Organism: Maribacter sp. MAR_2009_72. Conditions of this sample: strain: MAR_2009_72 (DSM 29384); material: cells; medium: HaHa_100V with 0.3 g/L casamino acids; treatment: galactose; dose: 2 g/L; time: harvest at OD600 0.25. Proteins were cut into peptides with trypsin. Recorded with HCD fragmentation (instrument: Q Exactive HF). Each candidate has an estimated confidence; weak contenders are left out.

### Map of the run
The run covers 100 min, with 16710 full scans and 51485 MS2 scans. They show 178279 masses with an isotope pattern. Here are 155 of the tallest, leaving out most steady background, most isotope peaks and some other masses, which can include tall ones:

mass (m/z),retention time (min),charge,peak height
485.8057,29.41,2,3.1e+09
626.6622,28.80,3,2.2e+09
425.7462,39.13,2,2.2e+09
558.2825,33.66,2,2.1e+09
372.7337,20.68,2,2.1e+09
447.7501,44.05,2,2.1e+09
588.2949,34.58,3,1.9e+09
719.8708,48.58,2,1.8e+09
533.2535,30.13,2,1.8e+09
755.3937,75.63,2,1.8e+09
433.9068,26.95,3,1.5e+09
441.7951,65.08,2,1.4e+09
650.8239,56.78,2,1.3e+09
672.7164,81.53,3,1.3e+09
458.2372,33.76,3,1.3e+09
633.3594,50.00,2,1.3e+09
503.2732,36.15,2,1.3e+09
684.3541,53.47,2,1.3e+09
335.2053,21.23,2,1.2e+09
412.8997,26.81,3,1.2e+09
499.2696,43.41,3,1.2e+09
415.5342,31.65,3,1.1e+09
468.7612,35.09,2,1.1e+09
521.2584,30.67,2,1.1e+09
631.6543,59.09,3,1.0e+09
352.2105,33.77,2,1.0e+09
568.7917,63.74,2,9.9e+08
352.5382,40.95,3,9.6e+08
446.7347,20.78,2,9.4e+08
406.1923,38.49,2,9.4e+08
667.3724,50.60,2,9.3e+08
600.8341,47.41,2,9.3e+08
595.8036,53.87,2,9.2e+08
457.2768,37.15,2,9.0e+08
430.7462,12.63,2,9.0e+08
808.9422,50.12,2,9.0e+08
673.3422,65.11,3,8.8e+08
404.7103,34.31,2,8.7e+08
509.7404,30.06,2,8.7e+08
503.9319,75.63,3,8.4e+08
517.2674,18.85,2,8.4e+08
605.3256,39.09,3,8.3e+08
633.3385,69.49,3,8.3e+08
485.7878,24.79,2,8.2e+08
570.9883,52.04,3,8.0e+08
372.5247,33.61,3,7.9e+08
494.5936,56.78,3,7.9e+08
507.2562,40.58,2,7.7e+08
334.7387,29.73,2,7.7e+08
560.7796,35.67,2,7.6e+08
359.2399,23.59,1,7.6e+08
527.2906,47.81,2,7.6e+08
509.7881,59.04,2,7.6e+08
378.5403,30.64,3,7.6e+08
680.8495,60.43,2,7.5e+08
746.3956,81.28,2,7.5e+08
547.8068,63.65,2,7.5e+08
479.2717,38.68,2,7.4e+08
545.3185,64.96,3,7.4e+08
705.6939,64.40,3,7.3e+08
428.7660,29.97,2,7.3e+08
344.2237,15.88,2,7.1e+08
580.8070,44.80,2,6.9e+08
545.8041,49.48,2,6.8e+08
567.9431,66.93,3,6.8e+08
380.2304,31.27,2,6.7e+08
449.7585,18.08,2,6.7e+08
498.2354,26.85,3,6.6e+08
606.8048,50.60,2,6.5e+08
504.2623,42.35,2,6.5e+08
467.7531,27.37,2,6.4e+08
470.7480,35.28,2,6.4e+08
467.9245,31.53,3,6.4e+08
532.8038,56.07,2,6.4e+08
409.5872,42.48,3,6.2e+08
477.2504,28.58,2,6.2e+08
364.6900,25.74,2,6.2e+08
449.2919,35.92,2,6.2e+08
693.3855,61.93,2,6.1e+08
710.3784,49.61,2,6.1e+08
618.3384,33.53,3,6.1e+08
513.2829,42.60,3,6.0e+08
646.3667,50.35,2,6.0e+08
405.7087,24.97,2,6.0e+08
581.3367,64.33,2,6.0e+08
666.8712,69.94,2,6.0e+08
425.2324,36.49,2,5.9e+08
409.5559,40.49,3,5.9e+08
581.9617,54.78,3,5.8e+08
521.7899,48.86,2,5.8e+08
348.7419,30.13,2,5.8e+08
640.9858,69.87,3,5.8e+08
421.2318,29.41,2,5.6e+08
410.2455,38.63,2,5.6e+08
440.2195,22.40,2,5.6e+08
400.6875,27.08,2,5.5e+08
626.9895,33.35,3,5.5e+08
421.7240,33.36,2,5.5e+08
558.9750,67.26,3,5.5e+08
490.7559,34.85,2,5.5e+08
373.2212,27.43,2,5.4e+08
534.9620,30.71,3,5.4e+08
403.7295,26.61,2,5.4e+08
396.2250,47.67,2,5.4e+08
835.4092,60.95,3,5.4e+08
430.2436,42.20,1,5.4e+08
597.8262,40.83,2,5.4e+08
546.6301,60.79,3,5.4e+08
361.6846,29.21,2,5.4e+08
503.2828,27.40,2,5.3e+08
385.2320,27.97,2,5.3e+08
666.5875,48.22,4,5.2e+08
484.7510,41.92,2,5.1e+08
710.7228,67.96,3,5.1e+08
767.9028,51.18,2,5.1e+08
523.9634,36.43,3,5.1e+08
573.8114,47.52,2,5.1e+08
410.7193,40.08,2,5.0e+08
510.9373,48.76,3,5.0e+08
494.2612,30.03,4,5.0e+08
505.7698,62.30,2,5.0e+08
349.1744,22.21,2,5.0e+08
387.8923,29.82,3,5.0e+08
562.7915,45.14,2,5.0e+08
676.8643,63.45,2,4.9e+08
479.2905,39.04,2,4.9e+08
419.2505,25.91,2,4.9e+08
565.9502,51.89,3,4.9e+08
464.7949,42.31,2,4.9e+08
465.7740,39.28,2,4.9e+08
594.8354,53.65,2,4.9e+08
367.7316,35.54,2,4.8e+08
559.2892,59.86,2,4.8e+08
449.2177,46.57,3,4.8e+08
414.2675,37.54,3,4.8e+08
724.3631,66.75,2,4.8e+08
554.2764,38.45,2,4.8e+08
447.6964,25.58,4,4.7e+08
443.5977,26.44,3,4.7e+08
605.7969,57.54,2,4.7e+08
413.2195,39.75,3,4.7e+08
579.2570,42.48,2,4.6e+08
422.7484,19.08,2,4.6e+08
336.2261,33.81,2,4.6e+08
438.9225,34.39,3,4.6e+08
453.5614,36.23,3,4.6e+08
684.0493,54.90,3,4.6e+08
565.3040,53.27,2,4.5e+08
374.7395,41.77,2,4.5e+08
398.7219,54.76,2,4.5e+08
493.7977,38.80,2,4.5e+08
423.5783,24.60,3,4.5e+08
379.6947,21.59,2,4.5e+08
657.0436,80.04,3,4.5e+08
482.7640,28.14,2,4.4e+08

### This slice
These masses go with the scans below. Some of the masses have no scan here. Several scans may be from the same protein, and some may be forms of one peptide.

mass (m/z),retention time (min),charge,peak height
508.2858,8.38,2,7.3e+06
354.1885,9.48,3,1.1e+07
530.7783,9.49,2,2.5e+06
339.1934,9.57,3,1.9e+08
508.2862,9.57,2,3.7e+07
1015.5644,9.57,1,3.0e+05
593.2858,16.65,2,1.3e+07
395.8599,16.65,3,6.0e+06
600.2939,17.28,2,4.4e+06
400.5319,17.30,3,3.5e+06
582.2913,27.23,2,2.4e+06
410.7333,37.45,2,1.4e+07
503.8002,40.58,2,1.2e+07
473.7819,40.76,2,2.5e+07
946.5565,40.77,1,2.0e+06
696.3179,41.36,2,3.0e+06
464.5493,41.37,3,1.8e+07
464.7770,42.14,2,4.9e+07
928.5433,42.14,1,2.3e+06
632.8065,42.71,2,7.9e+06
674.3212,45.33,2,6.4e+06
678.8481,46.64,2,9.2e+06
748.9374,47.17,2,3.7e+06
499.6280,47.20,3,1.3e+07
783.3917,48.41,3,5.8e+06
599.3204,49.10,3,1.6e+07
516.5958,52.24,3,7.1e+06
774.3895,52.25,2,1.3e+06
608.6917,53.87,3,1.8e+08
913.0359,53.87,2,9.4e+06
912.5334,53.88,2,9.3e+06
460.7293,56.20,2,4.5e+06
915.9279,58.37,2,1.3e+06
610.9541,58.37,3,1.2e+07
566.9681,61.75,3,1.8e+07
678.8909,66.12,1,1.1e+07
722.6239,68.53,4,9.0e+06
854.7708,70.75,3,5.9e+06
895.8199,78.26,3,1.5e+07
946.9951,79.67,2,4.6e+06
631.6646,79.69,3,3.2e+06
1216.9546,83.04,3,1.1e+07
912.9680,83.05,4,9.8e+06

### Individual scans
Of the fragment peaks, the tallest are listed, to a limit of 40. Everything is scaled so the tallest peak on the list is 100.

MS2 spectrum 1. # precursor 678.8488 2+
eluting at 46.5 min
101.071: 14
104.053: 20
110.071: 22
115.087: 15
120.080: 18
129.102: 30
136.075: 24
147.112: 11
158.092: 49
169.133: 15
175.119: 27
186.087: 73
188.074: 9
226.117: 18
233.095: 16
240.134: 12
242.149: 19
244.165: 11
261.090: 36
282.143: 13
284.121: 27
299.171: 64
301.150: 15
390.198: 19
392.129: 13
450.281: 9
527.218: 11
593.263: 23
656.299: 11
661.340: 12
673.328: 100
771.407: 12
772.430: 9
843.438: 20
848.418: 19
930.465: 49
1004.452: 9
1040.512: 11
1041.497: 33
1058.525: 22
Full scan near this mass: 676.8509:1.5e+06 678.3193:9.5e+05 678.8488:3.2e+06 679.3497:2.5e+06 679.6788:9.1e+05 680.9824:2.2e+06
What it could be:
1. NAIQSGLPWNEK [0.99]
Identified fragments:
ion	m/z
imm(Q)	101.071
y1-H2O	129.102
y1	147.112
a2	158.092
b2	186.087
internal IQ	242.149
b3-NH3	282.143
b3	299.171
y3	390.198
y5-NH3	656.299
y5	673.328
y7	843.438
y8	930.465
y9-H2O	1040.512
y9-NH3	1041.497
y9	1058.525

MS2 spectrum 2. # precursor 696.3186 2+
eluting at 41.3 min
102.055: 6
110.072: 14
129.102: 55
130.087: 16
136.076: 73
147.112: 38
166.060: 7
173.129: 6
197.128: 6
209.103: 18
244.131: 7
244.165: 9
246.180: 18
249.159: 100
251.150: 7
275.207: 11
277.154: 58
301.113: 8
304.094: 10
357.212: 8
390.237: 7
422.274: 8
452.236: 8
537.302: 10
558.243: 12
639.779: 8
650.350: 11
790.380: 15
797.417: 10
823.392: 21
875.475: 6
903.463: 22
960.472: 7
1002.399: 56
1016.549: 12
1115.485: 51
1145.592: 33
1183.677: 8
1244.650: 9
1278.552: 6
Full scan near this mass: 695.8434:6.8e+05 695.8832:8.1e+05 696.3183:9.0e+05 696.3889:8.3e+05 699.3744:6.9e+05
What it could be:
1. ADNMYFPYDKK [0.99]
Identified fragments:
ion	m/z
y1-H2O	129.102
y1-NH3	130.087
imm(Y)	136.076
y1	147.112
y2	275.207
b3	301.113
y3	390.237
y5	650.350
y6	797.417
y7	960.472
b8	1002.399

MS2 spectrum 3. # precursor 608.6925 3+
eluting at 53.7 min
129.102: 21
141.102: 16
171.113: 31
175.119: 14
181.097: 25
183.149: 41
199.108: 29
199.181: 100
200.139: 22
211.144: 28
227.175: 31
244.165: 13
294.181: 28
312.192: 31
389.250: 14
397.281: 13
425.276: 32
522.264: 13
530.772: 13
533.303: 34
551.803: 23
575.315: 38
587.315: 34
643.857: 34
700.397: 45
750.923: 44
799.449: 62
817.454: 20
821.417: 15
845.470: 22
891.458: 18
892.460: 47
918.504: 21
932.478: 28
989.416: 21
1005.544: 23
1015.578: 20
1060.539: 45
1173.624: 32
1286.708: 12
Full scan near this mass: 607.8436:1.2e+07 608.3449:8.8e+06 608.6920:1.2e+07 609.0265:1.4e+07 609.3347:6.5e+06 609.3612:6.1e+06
What it could be:
1. LIPTLLIQDNKGETLR [0.99]
Identified fragments:
ion	m/z
internal PT-CO	171.113
y1	175.119
internal PT-H2O	181.097
internal IP-CO	183.149
internal PT	199.108
a2	199.181
internal IP	211.144
b2	227.175
internal IPT-H2O	294.181
internal IPT	312.192
y3	389.250
a4	397.281
b4	425.276
y9-NH3(2+)	522.264
y9(2+)	530.772
y14(3+)	533.303
y5	575.315
y10(2+)	587.315
y11(2+)	643.857
y12(2+)	700.397
y13(2+)	750.923
y14(2+)	799.449
y7	817.454
y8	932.478
y9	1060.539
y10	1173.624
y11	1286.708

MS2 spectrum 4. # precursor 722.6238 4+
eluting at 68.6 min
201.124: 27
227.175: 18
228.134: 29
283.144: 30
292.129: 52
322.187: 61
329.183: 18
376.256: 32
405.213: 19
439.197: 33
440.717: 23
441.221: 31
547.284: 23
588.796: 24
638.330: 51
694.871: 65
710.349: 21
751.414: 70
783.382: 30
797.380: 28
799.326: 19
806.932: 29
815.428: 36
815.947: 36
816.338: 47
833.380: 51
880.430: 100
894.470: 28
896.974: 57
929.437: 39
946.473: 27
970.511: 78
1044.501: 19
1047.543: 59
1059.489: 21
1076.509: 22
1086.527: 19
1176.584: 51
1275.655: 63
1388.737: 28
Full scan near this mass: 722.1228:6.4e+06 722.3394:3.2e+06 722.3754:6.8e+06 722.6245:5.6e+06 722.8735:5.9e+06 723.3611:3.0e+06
What it could be:
1. LNTFDNQIFYQLIVEGEQNKDTKK with an M+2 precursor [0.99]
Identified fragments:
ion	m/z
internal LI	227.175
b2	228.134
internal YQ	292.129
b3	329.183
y3	376.256
internal YQL	405.213
internal FYQ	439.197
y10(2+)	588.796
y11(2+)	638.330
y12(2+)	694.871
y13(2+)	751.414
y14-NH3(2+)	806.932
b7	833.380
y15(2+)	896.974
b8-NH3	929.437
y16(2+)	970.511
y9	1047.543
b9-NH3	1076.509
y10	1176.584
y11	1275.655
y12	1388.737

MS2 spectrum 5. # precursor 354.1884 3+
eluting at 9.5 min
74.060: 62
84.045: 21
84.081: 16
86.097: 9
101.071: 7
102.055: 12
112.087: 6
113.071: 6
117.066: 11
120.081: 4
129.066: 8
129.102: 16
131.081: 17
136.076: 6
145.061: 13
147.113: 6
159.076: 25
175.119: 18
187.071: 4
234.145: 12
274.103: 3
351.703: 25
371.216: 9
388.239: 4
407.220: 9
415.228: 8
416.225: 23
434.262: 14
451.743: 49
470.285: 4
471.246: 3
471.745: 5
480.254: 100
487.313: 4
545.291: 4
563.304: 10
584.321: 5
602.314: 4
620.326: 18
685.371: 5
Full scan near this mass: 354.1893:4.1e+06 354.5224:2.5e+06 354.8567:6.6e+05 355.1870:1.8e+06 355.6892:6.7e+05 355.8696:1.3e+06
What it could be:
1. TGAETNVGRR [0.99]
Identified fragments:
ion	m/z
a1	74.060
imm(E-H2O)	84.045
internal GA-CO	101.071
imm(E)	102.055
imm(R-NH3)	112.087
internal GA	129.066
a2	131.081
b2	159.076
y1	175.119
y6(2+)	351.703
y3-NH3	371.216
y3	388.239
y7-H2O(2+)	407.220
y7(2+)	416.225
y8(2+)	451.743
y4-NH3	470.285
y9-H2O(2+)	471.246
y9-NH3(2+)	471.745
y9(2+)	480.254
y4	487.313
y5-NH3	584.321
y6-NH3	685.371

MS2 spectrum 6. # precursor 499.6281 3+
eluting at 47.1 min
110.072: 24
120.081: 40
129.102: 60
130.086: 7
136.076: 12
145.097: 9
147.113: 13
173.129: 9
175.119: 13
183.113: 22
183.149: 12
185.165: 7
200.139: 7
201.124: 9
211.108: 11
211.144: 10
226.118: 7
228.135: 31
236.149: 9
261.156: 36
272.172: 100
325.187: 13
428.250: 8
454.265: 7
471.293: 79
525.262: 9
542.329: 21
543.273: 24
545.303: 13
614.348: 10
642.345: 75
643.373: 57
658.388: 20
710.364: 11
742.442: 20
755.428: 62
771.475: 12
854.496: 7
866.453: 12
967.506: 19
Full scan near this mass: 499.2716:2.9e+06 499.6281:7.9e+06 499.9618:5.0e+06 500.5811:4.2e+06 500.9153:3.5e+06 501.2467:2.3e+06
What it could be:
1. KGEIDVLVTAPINK [0.99]
Identified fragments:
ion	m/z
y1-H2O	129.102
y1-NH3	130.086
y1	147.113
internal VT-CO	173.129
internal VT-H2O	183.113
internal PI-CO	183.149
internal IN-CO	200.139
internal VT	201.124
internal PI	211.144
internal IN	228.135
y4(2+)	236.149
y2	261.156
internal PIN	325.187
b4	428.250
y4-NH3	454.265
y4	471.293
b5-H2O	525.262
y5	542.329
b5	543.273
a6	614.348
b6	642.345
y6	643.373
y7	742.442
b7	755.428
b8	854.496

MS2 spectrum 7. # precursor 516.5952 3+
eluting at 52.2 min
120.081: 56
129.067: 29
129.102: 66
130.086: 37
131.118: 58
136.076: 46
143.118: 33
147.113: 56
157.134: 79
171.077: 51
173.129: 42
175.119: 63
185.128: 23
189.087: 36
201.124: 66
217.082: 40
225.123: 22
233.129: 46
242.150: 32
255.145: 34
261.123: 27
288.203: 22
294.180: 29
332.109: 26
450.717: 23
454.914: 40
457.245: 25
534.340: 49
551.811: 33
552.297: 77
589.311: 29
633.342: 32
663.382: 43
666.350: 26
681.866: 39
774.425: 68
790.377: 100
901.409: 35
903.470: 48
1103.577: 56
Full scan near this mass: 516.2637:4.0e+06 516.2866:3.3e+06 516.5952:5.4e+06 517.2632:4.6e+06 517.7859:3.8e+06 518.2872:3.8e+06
What it could be:
1. TDDISLEGKDIWR [0.99]
Identified fragments:
ion	m/z
y1	175.119
a2	189.087
b2	217.082
b3	332.109
y9(2+)	552.297
y4	589.311
y11(2+)	666.350
y6	774.425
y7	903.470
y9	1103.577

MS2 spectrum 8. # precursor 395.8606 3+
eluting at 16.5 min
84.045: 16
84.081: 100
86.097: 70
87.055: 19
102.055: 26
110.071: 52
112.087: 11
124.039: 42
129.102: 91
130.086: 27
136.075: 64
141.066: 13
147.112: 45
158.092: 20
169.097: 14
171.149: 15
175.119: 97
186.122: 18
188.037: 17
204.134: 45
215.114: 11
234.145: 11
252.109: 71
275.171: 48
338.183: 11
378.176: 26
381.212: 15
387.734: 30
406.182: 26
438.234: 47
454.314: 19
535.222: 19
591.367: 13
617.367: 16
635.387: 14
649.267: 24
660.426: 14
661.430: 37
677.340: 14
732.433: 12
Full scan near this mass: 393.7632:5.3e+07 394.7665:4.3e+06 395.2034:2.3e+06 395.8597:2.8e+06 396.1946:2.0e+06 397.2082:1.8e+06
What it could be:
1. HNPGENVYAGK [0.99]
Identified fragments:
ion	m/z
imm(E-H2O)	84.045
imm(K-NH3)	84.081
imm(N)	87.055
imm(E)	102.055
imm(H)	110.071
y1-H2O	129.102
y1-NH3	130.086
imm(Y)	136.075
y1	147.112
y2-H2O	186.122
y2	204.134
b2	252.109
y3	275.171
b4	406.182
y4	438.234
b5	535.222
b6	649.267

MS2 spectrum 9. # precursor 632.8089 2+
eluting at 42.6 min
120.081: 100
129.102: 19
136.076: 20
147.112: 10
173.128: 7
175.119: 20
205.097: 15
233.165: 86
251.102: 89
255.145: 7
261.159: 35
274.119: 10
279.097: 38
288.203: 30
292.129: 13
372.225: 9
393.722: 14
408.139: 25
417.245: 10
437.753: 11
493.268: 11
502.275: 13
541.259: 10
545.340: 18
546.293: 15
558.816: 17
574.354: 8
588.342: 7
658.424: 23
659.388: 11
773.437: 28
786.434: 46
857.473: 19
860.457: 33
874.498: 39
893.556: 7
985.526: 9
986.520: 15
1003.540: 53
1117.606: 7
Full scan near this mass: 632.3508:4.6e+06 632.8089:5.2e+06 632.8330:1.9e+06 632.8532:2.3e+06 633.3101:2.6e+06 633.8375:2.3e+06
What it could be:
1. DYEAPDVSAAVK [0.90]
Identified fragments:
ion	m/z
y1-H2O	129.102
imm(Y)	136.076
y1	147.112
a2	251.102
b2	279.097
y8(2+)	393.722
b3	408.139
internal PDVSAA	541.259
y6	574.354
y8	786.434
y9	857.473
y10	986.520

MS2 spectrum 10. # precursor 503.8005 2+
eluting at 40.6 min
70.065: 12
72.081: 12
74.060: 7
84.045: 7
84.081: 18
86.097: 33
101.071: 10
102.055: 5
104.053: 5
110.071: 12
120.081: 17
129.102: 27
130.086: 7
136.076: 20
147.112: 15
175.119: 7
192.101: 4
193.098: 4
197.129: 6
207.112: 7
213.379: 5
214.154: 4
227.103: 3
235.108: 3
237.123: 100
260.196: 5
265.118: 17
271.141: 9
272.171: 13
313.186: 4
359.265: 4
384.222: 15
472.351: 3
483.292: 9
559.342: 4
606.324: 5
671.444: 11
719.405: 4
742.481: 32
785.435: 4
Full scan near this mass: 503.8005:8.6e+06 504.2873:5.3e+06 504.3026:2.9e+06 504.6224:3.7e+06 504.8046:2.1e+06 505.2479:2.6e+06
What it could be:
1. TYAAQLVLK [0.95]
Identified fragments:
ion	m/z
imm(V)	72.081
a1	74.060
imm(Q-NH3)	84.045
imm(K-NH3)	84.081
imm(L/I)	86.097
imm(Q)	101.071
y1-H2O	129.102
y1-NH3	130.086
imm(Y)	136.076
y1	147.112
internal YA-CO	207.112
internal YA	235.108
a2	237.123
y2	260.196
b2	265.118
internal AAQ	271.141
internal AQL	313.186
y3	359.265
internal AAQL	384.222
y4	472.351
y6	671.444
y7	742.481

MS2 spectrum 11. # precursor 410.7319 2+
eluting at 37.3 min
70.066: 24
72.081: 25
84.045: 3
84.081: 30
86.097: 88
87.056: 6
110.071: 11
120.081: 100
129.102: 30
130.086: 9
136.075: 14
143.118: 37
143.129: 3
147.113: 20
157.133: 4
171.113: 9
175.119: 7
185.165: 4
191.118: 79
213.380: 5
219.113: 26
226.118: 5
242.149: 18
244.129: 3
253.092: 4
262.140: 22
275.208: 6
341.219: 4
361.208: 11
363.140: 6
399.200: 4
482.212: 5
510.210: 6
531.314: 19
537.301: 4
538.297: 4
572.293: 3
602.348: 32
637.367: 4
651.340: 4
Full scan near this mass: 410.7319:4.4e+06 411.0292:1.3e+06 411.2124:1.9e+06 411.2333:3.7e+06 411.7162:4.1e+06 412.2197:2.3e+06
What it could be:
1. AFAGLVDK [0.99]
Identified fragments:
ion	m/z
imm(V)	72.081
imm(K-NH3)	84.081
imm(L/I)	86.097
imm(F)	120.081
y1-H2O	129.102
y1-NH3	130.086
internal GL-CO	143.118
y1	147.113
internal GL	171.113
a2	191.118
b2	219.113
internal AGL	242.149
y2-H2O	244.129
y2	262.140
internal AGLV	341.219
y3	361.208
y5	531.314
y6	602.348

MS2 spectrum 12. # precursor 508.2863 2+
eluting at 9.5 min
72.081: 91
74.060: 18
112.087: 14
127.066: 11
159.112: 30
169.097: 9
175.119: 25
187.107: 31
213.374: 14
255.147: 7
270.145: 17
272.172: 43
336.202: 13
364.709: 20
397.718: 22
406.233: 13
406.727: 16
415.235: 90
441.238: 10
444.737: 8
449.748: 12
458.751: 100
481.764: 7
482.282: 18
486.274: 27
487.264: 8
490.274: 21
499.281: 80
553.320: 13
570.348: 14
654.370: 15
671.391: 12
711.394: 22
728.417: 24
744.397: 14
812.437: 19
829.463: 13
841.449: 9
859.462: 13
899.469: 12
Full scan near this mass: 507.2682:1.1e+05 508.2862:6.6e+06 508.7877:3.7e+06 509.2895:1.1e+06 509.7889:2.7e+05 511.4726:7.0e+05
What it could be:
1. VSTGTAARPR [0.99]
Identified fragments:
ion	m/z
imm(V)	72.081
imm(T)	74.060
imm(R-NH3)	112.087
a2	159.112
b2-H2O	169.097
y1	175.119
b2	187.107
y2-NH3	255.147
b3-H2O	270.145
y2	272.172
y6(2+)	336.202
y7(2+)	364.709
y8-H2O(2+)	406.233
y8-NH3(2+)	406.727
y8(2+)	415.235
y9-H2O(2+)	449.748
y9(2+)	458.751
y4-NH3	482.282
precursor-H2O(2+)	499.281
y5-NH3	553.320
y5	570.348
y6-NH3	654.370
y6	671.391
y7-NH3	711.394
y7	728.417
b8	744.397
y8-NH3	812.437
y8	829.463
b9	841.449
y9-NH3	899.469

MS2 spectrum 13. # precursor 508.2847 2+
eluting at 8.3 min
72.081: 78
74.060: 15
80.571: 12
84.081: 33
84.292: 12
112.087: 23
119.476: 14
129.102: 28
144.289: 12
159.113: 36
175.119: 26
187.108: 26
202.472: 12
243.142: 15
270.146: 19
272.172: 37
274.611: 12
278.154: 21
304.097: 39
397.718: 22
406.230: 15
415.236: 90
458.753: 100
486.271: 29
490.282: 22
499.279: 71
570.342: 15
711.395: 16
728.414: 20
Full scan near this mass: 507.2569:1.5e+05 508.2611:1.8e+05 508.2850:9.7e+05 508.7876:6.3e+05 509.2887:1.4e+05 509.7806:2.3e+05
Same precursor as scan 12. Shared peaks include scan 12's b2, y1, y2, y5, y7, y8(2+) and y9(2+).
What it could be:
1. VSTGTAARPR [0.99]
Identified fragments:
ion	m/z
imm(V)	72.081
imm(T)	74.060
imm(R-NH3)	112.087
a2	159.113
y1	175.119
b2	187.108
b3-H2O	270.146
y2	272.172
y8-H2O(2+)	406.230
y8(2+)	415.236
y9(2+)	458.753
precursor-H2O(2+)	499.279
y5	570.342
y7-NH3	711.395
y7	728.414

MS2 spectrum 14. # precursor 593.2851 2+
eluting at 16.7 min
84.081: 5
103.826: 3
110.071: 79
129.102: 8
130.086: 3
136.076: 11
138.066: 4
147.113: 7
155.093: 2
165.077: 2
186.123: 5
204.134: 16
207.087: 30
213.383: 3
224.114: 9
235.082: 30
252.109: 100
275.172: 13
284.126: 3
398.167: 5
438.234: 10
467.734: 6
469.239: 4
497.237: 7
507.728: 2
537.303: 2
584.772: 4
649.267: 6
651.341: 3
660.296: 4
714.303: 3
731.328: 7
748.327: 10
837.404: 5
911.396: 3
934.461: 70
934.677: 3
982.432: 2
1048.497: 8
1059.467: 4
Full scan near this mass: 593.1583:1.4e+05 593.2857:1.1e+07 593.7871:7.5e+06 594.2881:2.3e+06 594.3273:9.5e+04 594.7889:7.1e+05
Same neutral mass as scan 8, in a different charge state and at about the same time. The peaks in common include scan 8's b2, b6, y1, y2, y3 and y4.
What it could be:
1. HNPGENVYAGK [0.99]
Identified fragments:
ion	m/z
imm(K-NH3)	84.081
imm(H)	110.071
y1-H2O	129.102
y1-NH3	130.086
imm(Y)	136.076
y1	147.113
y2-H2O	186.123
y2	204.134
a2	224.114
b2-NH3	235.082
b2	252.109
y3	275.172
internal PGE	284.126
internal NPGE	398.167
y4	438.234
y9(2+)	467.734
internal PGENV	497.237
y5	537.303
precursor-NH3(2+)	584.772
b6	649.267
y6	651.341
internal PGENVY	660.296
b7	748.327
y8	837.404
b8	911.396
y9	934.461
b9	982.432
y10	1048.497

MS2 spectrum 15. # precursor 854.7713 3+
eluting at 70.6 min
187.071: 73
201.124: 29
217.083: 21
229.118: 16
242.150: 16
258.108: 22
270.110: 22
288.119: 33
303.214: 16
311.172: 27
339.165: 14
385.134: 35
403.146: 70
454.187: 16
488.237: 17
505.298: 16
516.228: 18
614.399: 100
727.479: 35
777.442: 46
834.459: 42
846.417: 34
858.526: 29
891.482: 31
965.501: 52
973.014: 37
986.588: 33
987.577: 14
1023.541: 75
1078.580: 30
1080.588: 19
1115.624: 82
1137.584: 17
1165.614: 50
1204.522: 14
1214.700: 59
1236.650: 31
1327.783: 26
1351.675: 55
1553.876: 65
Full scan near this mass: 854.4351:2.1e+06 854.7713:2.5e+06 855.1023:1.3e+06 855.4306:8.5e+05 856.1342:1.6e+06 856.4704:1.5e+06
What it could be:
1. DATDITYNNPELVEQMLPTIKR with an M+1 precursor [0.99]
Identified fragments:
ion	m/z
b2	187.071
internal DI-CO	201.124
internal TD	217.083
internal DI	229.118
internal EQ	258.108
b3-H2O	270.110
b3	288.119
y2	303.214
b4-H2O	385.134
b4	403.146
a5	488.237
b5	516.228
y5	614.399
y6	727.479
y13(2+)	777.442
y14(2+)	834.459
y7	858.526
y15(2+)	891.482
y16(2+)	973.014
y8	986.588
y17(2+)	1023.541
y9	1115.624
y19(2+)	1137.584
y10	1214.700
y11	1327.783
y13	1553.876

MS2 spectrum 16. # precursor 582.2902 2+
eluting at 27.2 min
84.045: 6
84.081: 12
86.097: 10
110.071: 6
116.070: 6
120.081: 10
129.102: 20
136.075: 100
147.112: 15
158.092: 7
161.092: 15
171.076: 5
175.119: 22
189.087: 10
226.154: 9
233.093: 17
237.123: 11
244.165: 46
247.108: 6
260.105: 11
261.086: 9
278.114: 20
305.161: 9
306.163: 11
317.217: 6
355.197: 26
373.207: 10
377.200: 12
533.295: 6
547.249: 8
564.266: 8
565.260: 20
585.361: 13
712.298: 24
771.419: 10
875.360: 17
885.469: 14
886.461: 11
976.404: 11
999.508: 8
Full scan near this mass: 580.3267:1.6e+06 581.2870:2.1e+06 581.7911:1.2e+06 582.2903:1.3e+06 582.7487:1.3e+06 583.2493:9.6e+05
What it could be:
1. YNNGELVEPK with an M+1 precursor [0.99]
Identified fragments:
ion	m/z
imm(E-H2O)	84.045
imm(K-NH3)	84.081
imm(L/I)	86.097
y1-H2O	129.102
imm(Y)	136.075
y1	147.112
y2-H2O	226.154
y2	244.165
b2-H2O	260.105
b2-NH3	261.086
b2	278.114
y3-H2O	355.197
y3	373.207
y5	585.361
y7	771.419
y8	885.469
y9	999.508

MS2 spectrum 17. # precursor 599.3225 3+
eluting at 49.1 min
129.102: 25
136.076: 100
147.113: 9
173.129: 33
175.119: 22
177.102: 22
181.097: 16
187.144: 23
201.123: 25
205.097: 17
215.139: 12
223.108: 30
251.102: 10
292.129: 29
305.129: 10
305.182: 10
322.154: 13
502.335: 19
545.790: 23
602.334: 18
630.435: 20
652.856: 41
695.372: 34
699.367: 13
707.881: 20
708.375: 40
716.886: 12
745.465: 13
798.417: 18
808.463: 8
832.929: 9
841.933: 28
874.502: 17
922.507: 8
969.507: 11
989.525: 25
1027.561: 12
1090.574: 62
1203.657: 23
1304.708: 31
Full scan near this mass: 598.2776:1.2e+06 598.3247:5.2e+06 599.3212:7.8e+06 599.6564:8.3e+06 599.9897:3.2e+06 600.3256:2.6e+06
What it could be:
1. ISYQTLTDEDKTLIR [0.99]
Identified fragments:
ion	m/z
imm(Y)	136.076
a2	173.129
y1	175.119
internal TL-CO	187.144
b2	201.123
internal TL	215.139
internal SY-CO	223.108
internal SY	251.102
internal YQ	292.129
y4	502.335
y9(2+)	545.790
y10(2+)	602.334
y5	630.435
y11(2+)	652.856
y12-H2O(2+)	707.881
y12-NH3(2+)	708.375
y12(2+)	716.886
y13(2+)	798.417
y14-H2O(2+)	832.929
y14(2+)	841.933
y7	874.502
y8	989.525
y9	1090.574
y10	1203.657
y11	1304.708

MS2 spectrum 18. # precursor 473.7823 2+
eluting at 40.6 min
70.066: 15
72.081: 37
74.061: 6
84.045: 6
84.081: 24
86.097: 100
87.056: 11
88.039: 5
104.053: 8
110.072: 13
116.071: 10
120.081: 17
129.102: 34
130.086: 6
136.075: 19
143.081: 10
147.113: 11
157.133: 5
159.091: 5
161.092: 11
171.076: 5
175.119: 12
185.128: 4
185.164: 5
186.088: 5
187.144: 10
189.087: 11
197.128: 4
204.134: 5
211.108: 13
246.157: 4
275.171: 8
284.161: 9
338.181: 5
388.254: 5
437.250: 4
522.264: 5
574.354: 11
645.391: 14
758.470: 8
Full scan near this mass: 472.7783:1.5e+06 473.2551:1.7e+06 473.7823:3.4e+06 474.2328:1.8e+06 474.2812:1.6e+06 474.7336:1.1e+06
What it could be:
1. STLASVIAGK [0.99]
Identified fragments:
ion	m/z
imm(V)	72.081
imm(T)	74.061
imm(K-NH3)	84.081
imm(L/I)	86.097
y1-H2O	129.102
y1-NH3	130.086
y1	147.113
internal LA-CO	157.133
a2	161.092
b2-H2O	171.076
internal LA	185.128
b2	189.087
y2	204.134
y3	275.171
b3-H2O	284.161
y4	388.254
y6	574.354
y7	645.391
y8	758.470

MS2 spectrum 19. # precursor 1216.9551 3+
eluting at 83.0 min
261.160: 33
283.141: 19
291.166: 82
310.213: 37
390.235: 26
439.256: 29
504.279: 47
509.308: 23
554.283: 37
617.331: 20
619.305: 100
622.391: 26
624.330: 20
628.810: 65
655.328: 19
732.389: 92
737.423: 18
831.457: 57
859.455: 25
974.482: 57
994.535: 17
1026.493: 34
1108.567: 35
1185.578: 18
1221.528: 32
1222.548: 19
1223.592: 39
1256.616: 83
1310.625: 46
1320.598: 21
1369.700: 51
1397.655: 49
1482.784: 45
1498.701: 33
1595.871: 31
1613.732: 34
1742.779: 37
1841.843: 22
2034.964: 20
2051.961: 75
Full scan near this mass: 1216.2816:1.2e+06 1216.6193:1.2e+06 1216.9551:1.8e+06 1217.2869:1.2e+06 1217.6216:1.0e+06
What it could be:
1. LFIQDLEDPNALLIPIVEDTSSDNYVIDNVGSK with an M+2 precursor [0.99]
Identified fragments:
ion	m/z
b2	261.160
internal PNA	283.141
y3	291.166
internal PIV	310.213
y4	390.235
internal PIVE	439.256
y5	504.279
internal PNALL	509.308
internal PIVED	554.283
b5	617.331
y6	619.305
internal PNALLI	622.391
internal PIVEDT	655.328
y7	732.389
y8	831.457
b7	859.455
b8	974.482
y19(2+)	1026.493
y10	1108.567
b10	1185.578
y11	1223.592
b11	1256.616
y12	1310.625
b12	1369.700
y13	1397.655
b13	1482.784
y14	1498.701
b14	1595.871
y15	1613.732
y16	1742.779
y17	1841.843
y19-NH3	2034.964
y19	2051.961

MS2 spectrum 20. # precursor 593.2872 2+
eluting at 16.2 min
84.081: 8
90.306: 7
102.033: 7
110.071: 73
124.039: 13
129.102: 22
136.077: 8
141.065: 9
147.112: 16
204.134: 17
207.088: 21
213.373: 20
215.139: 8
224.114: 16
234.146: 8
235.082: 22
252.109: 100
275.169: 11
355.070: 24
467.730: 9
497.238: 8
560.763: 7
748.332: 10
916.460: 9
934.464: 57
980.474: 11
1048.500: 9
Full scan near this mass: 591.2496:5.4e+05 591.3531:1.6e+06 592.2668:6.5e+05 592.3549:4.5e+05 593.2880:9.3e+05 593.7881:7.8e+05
Same neutral mass as scan 8, at another charge and at about the same time. Shared peaks include scan 8's b2, y1, y2 and y3.
What it could be:
1. HNPGENVYAGK [0.99]
Identified fragments:
ion	m/z
imm(K-NH3)	84.081
imm(H)	110.071
y1-H2O	129.102
imm(Y)	136.077
y1	147.112
y2	204.134
a2	224.114
b2-NH3	235.082
b2	252.109
y3	275.169
y9(2+)	467.730
b7	748.332
y9-H2O	916.460
y9	934.464
y10	1048.500

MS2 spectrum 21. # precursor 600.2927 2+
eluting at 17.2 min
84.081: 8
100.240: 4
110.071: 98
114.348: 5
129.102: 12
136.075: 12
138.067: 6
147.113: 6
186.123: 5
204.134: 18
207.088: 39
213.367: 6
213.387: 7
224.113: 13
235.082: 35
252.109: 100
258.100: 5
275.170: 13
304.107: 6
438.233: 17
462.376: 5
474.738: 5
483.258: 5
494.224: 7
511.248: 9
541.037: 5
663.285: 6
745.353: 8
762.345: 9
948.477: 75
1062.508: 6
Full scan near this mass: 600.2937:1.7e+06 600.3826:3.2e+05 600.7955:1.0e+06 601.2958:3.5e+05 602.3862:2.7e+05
Relative to scan 8, this peptide measures about 14.01 Da heavier. Shared peaks include that scan's b2, y1, y2, y3 and y4. Shifted by that mass: scan 8's b6 to 663.285.
What it could be:
1. HNPGE(+14.02)NVYAGK [0.85]
Identified fragments:
ion	m/z
imm(K-NH3)	84.081
imm(H)	110.071
y1-H2O	129.102
imm(Y)	136.075
y1	147.113
y2-H2O	186.123
y2	204.134
a2	224.113
b2-NH3	235.082
b2	252.109
y3	275.170
y4	438.233
y9(2+)	474.738
internal PGE(+14.02)NV	511.248
b6	663.285
b7	762.345
y9	948.477
y10	1062.508

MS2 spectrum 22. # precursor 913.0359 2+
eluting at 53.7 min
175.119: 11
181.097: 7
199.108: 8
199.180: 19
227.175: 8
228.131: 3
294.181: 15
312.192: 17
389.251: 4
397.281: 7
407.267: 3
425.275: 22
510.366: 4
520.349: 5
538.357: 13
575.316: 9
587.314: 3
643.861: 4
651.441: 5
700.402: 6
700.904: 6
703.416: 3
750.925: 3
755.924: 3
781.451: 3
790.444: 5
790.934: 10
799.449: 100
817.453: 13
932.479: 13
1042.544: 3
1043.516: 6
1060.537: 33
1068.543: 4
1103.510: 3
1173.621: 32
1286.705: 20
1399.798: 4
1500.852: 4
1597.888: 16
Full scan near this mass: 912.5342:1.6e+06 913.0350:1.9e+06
What it could be:
1. LIPTLLIQDNKGETLR with an M+1 precursor [0.99]
Identified fragments:
ion	m/z
y1	175.119
internal PT-H2O	181.097
internal PT	199.108
a2	199.180
b2	227.175
internal IPT-H2O	294.181
internal IPT	312.192
y3	389.251
a4	397.281
b4-H2O	407.267
b4	425.275
a5	510.366
b5-H2O	520.349
b5	538.357
y5	575.316
y10(2+)	587.314
y11(2+)	643.861
b6	651.441
y12(2+)	700.402
y12(2+) isotope	700.904
y6	703.416
y13(2+)	750.925
y14-H2O(2+)	790.444
y14-NH3(2+)	790.934
y14(2+)	799.449
y7	817.453
y8	932.479
y9-NH3	1043.516
y9	1060.537
y10	1173.621
y11	1286.705
y12	1399.798
y13	1500.852
y14	1597.888

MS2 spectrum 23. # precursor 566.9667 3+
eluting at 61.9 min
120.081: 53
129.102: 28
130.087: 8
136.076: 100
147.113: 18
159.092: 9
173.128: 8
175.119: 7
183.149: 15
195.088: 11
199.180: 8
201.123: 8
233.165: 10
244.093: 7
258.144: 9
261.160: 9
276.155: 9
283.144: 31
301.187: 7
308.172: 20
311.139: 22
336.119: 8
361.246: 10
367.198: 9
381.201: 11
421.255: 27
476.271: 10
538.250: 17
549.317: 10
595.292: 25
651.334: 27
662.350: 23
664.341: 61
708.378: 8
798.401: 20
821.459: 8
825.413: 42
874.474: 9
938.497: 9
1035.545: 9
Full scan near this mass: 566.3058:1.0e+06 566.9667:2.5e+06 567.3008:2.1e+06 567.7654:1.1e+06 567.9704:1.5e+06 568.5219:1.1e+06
What it could be:
1. HGLIQDPLYWDTLK [0.99]
Identified fragments:
ion	m/z
y1-H2O	129.102
y1-NH3	130.087
imm(Y)	136.076
y1	147.113
imm(W)	159.092
b2	195.088
internal QD	244.093
b3	308.172
y3	361.246
b7(2+)	381.201
b4	421.255
y4	476.271
b5	549.317
y5	662.350
b6	664.341
y6	825.413
b8	874.474
y7	938.497
y8	1035.545
Probably mixed in: FYIIPMYGK (2+, m/z 566.30): b2 311.139, y3 367.198, y5 595.292, y6 708.378, y7 821.459

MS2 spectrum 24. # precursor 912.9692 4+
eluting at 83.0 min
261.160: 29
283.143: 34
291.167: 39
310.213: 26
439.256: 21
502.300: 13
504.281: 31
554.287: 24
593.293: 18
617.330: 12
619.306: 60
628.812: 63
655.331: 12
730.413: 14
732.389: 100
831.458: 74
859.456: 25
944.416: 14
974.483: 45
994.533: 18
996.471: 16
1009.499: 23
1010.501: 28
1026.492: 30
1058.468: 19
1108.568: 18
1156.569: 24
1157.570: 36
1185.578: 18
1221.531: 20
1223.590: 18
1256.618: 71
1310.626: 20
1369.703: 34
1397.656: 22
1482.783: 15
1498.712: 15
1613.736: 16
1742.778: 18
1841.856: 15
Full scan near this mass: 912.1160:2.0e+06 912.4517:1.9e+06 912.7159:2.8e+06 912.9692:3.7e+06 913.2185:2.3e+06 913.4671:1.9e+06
What it could be:
1. LFIQDLEDPNALLIPIVEDTSSDNYVIDNVGSK with an M+2 precursor [0.99]
Identified fragments:
ion	m/z
b2	261.160
internal PNA	283.143
y3	291.167
internal PIV	310.213
internal PIVE	439.256
b4	502.300
y5	504.281
internal PIVED	554.287
b5	617.330
y6	619.306
internal PIVEDT	655.331
b6	730.413
y7	732.389
y8	831.458
b7	859.456
b8	974.483
y19(2+)	1026.492
y10	1108.568
b10	1185.578
y11	1223.590
b11	1256.618
y12	1310.626
b12	1369.703
y13	1397.656
b13	1482.783
y14	1498.712
y15	1613.736
y16	1742.778
y17	1841.856

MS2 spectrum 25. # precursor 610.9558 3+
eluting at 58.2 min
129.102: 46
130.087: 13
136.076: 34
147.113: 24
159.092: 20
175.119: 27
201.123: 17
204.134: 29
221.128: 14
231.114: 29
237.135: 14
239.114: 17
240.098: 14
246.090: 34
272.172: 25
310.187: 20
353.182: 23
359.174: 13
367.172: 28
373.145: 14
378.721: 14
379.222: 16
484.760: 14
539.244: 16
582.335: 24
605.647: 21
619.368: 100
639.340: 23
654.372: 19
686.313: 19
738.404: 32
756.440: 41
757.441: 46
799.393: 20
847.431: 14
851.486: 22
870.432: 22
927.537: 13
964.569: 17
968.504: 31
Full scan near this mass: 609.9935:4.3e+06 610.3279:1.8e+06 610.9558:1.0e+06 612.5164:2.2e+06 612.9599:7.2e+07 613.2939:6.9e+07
What it could be:
1. QFNFETGHALFGYDGK [0.90]
Identified fragments:
ion	m/z
y1-H2O	129.102
y1-NH3	130.087
imm(Y)	136.076
y1	147.113
y2	204.134
b3-NH3	373.145
y5	539.244
y6	686.313
y7	799.393
y8	870.432

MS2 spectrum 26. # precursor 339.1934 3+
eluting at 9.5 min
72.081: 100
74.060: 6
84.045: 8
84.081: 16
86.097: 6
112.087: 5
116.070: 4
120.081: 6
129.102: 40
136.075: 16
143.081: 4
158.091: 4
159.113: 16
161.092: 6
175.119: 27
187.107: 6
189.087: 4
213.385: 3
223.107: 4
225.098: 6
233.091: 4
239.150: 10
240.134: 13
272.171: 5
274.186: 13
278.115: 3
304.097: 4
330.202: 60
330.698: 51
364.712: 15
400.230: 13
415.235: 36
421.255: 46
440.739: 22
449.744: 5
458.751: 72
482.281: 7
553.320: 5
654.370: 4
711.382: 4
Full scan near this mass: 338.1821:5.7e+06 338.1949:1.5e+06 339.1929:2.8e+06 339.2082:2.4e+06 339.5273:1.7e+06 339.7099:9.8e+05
Same neutral mass as scan 12, in a different charge state and at about the same time. The peaks in common include scan 12's b2, y1, y2, y7(2+), y8(2+) and y9(2+).
What it could be:
1. VSTGTAARPR [0.99]
Identified fragments:
ion	m/z
imm(V)	72.081
imm(T)	74.060
imm(R-NH3)	112.087
internal AA	143.081
y1-NH3	158.091
a2	159.113
internal ST-CO	161.092
y1	175.119
b2	187.107
internal ST	189.087
y2	272.171
y7(2+)	364.712
internal TAAR	400.230
y8(2+)	415.235
y9-H2O(2+)	449.744
y9(2+)	458.751
y4-NH3	482.281
y5-NH3	553.320
y6-NH3	654.370

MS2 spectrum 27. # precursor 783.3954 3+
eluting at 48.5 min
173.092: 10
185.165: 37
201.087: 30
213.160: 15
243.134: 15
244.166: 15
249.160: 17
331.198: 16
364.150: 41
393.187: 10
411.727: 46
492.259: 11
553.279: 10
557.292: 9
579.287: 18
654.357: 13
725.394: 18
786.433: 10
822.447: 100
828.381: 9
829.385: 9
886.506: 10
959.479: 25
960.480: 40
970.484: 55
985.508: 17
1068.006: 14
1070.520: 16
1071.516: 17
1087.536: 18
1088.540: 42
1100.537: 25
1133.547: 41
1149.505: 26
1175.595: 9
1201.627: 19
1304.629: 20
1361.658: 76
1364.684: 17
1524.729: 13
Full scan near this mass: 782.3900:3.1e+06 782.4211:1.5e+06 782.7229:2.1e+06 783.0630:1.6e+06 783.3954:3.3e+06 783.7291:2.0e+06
What it could be:
1. VIIDREEDYLDYPASHVSPK with an M+2 precursor [0.99]
Identified fragments:
ion	m/z
a2	185.165
b2	213.160
y2	244.166
y3	331.198
internal PASH	393.187
y8(2+)	411.727
internal PASHV	492.259
internal PASHVS	579.287
y6	654.357
y7	725.394
y8	822.447
b8	970.484
y9	985.508
y10	1100.537
b9	1133.547
b11	1361.658
b12	1524.729

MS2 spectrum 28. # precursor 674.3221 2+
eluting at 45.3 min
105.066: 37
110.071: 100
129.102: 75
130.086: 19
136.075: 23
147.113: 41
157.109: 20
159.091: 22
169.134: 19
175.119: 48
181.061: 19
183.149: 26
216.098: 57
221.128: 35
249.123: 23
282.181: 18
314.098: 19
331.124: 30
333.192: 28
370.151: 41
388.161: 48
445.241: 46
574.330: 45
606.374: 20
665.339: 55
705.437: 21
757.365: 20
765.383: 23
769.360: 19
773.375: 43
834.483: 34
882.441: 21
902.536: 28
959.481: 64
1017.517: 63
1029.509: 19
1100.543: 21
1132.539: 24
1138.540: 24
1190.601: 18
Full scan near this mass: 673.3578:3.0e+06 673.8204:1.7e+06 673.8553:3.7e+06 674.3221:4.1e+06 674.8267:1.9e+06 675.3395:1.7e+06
What it could be:
1. SQDPNWQMTLK [0.90]
Identified fragments:
ion	m/z
y1-H2O	129.102
y1-NH3	130.086
y1	147.113
imm(W)	159.091
b2	216.098
b3-NH3	314.098
b3	331.124
y8	1017.517
y9	1132.539

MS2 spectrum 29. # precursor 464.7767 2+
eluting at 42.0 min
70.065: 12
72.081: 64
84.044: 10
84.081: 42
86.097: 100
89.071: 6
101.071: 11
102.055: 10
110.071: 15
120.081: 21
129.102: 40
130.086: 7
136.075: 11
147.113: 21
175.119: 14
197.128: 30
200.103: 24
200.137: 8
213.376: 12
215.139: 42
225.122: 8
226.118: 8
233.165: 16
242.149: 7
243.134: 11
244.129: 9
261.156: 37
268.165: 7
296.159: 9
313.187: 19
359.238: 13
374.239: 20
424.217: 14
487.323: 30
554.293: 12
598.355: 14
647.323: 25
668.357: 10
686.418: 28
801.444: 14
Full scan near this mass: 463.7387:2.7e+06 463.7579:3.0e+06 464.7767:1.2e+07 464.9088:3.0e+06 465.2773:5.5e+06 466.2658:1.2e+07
What it could be:
1. ELAQLLNK [0.99]
Identified fragments:
ion	m/z
imm(E-H2O)	84.044
imm(K-NH3)	84.081
imm(L/I)	86.097
imm(Q)	101.071
a1	102.055
y1-H2O	129.102
y1-NH3	130.086
y1	147.113
internal AQ	200.103
a2	215.139
b2-H2O	225.122
internal QL	242.149
b2	243.134
y2-NH3	244.129
y2	261.156
b3-H2O	296.159
internal LAQ	313.187
y3	374.239
b4-H2O	424.217
y4	487.323
y5-NH3	598.355
y6	686.418

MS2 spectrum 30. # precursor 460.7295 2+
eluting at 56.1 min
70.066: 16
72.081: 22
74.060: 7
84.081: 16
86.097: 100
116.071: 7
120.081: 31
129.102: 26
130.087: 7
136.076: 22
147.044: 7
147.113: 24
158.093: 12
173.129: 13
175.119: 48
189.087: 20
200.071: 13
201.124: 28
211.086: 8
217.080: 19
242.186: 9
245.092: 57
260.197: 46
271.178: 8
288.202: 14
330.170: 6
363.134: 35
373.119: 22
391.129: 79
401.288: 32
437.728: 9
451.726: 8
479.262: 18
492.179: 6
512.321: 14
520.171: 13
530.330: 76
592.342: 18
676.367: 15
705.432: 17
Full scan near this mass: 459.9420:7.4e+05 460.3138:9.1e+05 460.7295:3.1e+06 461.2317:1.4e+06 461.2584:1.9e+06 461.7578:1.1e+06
What it could be: none found

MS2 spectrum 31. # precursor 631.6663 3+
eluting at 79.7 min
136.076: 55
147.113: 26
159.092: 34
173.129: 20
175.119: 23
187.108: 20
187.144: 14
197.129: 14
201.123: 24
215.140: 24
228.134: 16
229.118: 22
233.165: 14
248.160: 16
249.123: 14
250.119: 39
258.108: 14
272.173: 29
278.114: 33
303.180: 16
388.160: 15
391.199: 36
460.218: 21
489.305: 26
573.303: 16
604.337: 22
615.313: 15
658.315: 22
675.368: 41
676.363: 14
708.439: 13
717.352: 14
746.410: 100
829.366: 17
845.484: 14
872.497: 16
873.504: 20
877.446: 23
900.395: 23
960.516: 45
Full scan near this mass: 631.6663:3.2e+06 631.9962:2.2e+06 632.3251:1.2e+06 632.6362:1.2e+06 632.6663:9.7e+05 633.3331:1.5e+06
What it could be:
1. NYLSINDIDVLSNWVK [0.90]
Identified fragments:
ion	m/z
imm(Y)	136.076
y1	147.113
imm(W)	159.092
internal LS-CO	173.129
internal LS	201.123
internal IN	228.134
internal DI	229.118
a2	250.119
b2	278.114
internal SNW	388.160
b3	391.199
b4-H2O	460.218
b5-H2O	573.303
y7	845.484
y8	960.516

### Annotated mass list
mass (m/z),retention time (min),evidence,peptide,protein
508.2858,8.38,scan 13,VSTGTAARPR,-
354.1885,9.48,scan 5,TGAETNVGRR,-
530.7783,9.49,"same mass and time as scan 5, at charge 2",TGAETNVGRR,-
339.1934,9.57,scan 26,VSTGTAARPR,-
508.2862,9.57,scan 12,VSTGTAARPR,-
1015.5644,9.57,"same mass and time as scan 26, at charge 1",VSTGTAARPR,-
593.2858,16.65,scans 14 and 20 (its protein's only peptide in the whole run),HNPGENVYAGK,rpmA (rests on one peptide)
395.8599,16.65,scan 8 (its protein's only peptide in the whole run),HNPGENVYAGK,rpmA (rests on one peptide)
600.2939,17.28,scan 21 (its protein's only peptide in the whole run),HNPGE(+14.02)NVYAGK,rpmA (rests on one peptide)
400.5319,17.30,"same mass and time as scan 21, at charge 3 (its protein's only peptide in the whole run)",HNPGE(+14.02)NVYAGK,rpmA (rests on one peptide)
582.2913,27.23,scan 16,YNNGELVEPK with an M+1 precursor,-
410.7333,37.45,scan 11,AFAGLVDK,argF'
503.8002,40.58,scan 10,TYAAQLVLK,argF'
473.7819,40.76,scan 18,STLASVIAGK,-
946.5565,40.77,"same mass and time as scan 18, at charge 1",STLASVIAGK,-
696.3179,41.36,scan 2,ADNMYFPYDKK,-
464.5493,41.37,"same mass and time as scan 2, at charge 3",ADNMYFPYDKK,-
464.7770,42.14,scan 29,ELAQLLNK,-
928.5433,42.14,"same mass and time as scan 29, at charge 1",ELAQLLNK,-
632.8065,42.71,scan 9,DYEAPDVSAAVK,-
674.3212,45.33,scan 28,SQDPNWQMTLK,argF'
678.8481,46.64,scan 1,NAIQSGLPWNEK,-
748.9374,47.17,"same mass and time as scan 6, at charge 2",KGEIDVLVTAPINK,-
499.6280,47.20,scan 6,KGEIDVLVTAPINK,-
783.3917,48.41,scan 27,VIIDREEDYLDYPASHVSPK with an M+2 precursor,-
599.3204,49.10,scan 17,ISYQTLTDEDKTLIR,-
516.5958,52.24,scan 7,TDDISLEGKDIWR,-
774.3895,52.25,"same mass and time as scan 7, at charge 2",TDDISLEGKDIWR,-
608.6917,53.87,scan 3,LIPTLLIQDNKGETLR,-
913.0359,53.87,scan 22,LIPTLLIQDNKGETLR with an M+1 precursor,-
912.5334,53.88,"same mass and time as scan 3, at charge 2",LIPTLLIQDNKGETLR,-
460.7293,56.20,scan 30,unknown,-
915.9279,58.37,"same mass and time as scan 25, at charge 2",QFNFETGHALFGYDGK,-
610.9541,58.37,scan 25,QFNFETGHALFGYDGK,-
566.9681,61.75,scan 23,HGLIQDPLYWDTLK,-
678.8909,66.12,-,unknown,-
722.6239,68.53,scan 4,LNTFDNQIFYQLIVEGEQNKDTKK with an M+2 precursor,-
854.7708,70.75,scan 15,DATDITYNNPELVEQMLPTIKR with an M+1 precursor,-
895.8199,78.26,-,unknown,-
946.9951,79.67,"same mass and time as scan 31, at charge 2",NYLSINDIDVLSNWVK,argF'
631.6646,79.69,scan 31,NYLSINDIDVLSNWVK,argF'
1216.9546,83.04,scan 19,LFIQDLEDPNALLIPIVEDTSSDNYVIDNVGSK with an M+2 precursor,-
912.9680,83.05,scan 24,LFIQDLEDPNALLIPIVEDTSSDNYVIDNVGSK with an M+2 precursor,-

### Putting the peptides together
- Scans 10, 11, 28 and 31: 4 peptides of N-succinylornithine carbamoyltransferase (argF', A0ABY0V040, Maribacter dokdonensis). These scans cover residues 2-17, 110-117, 248-258 and 297-305 of its 313 residues.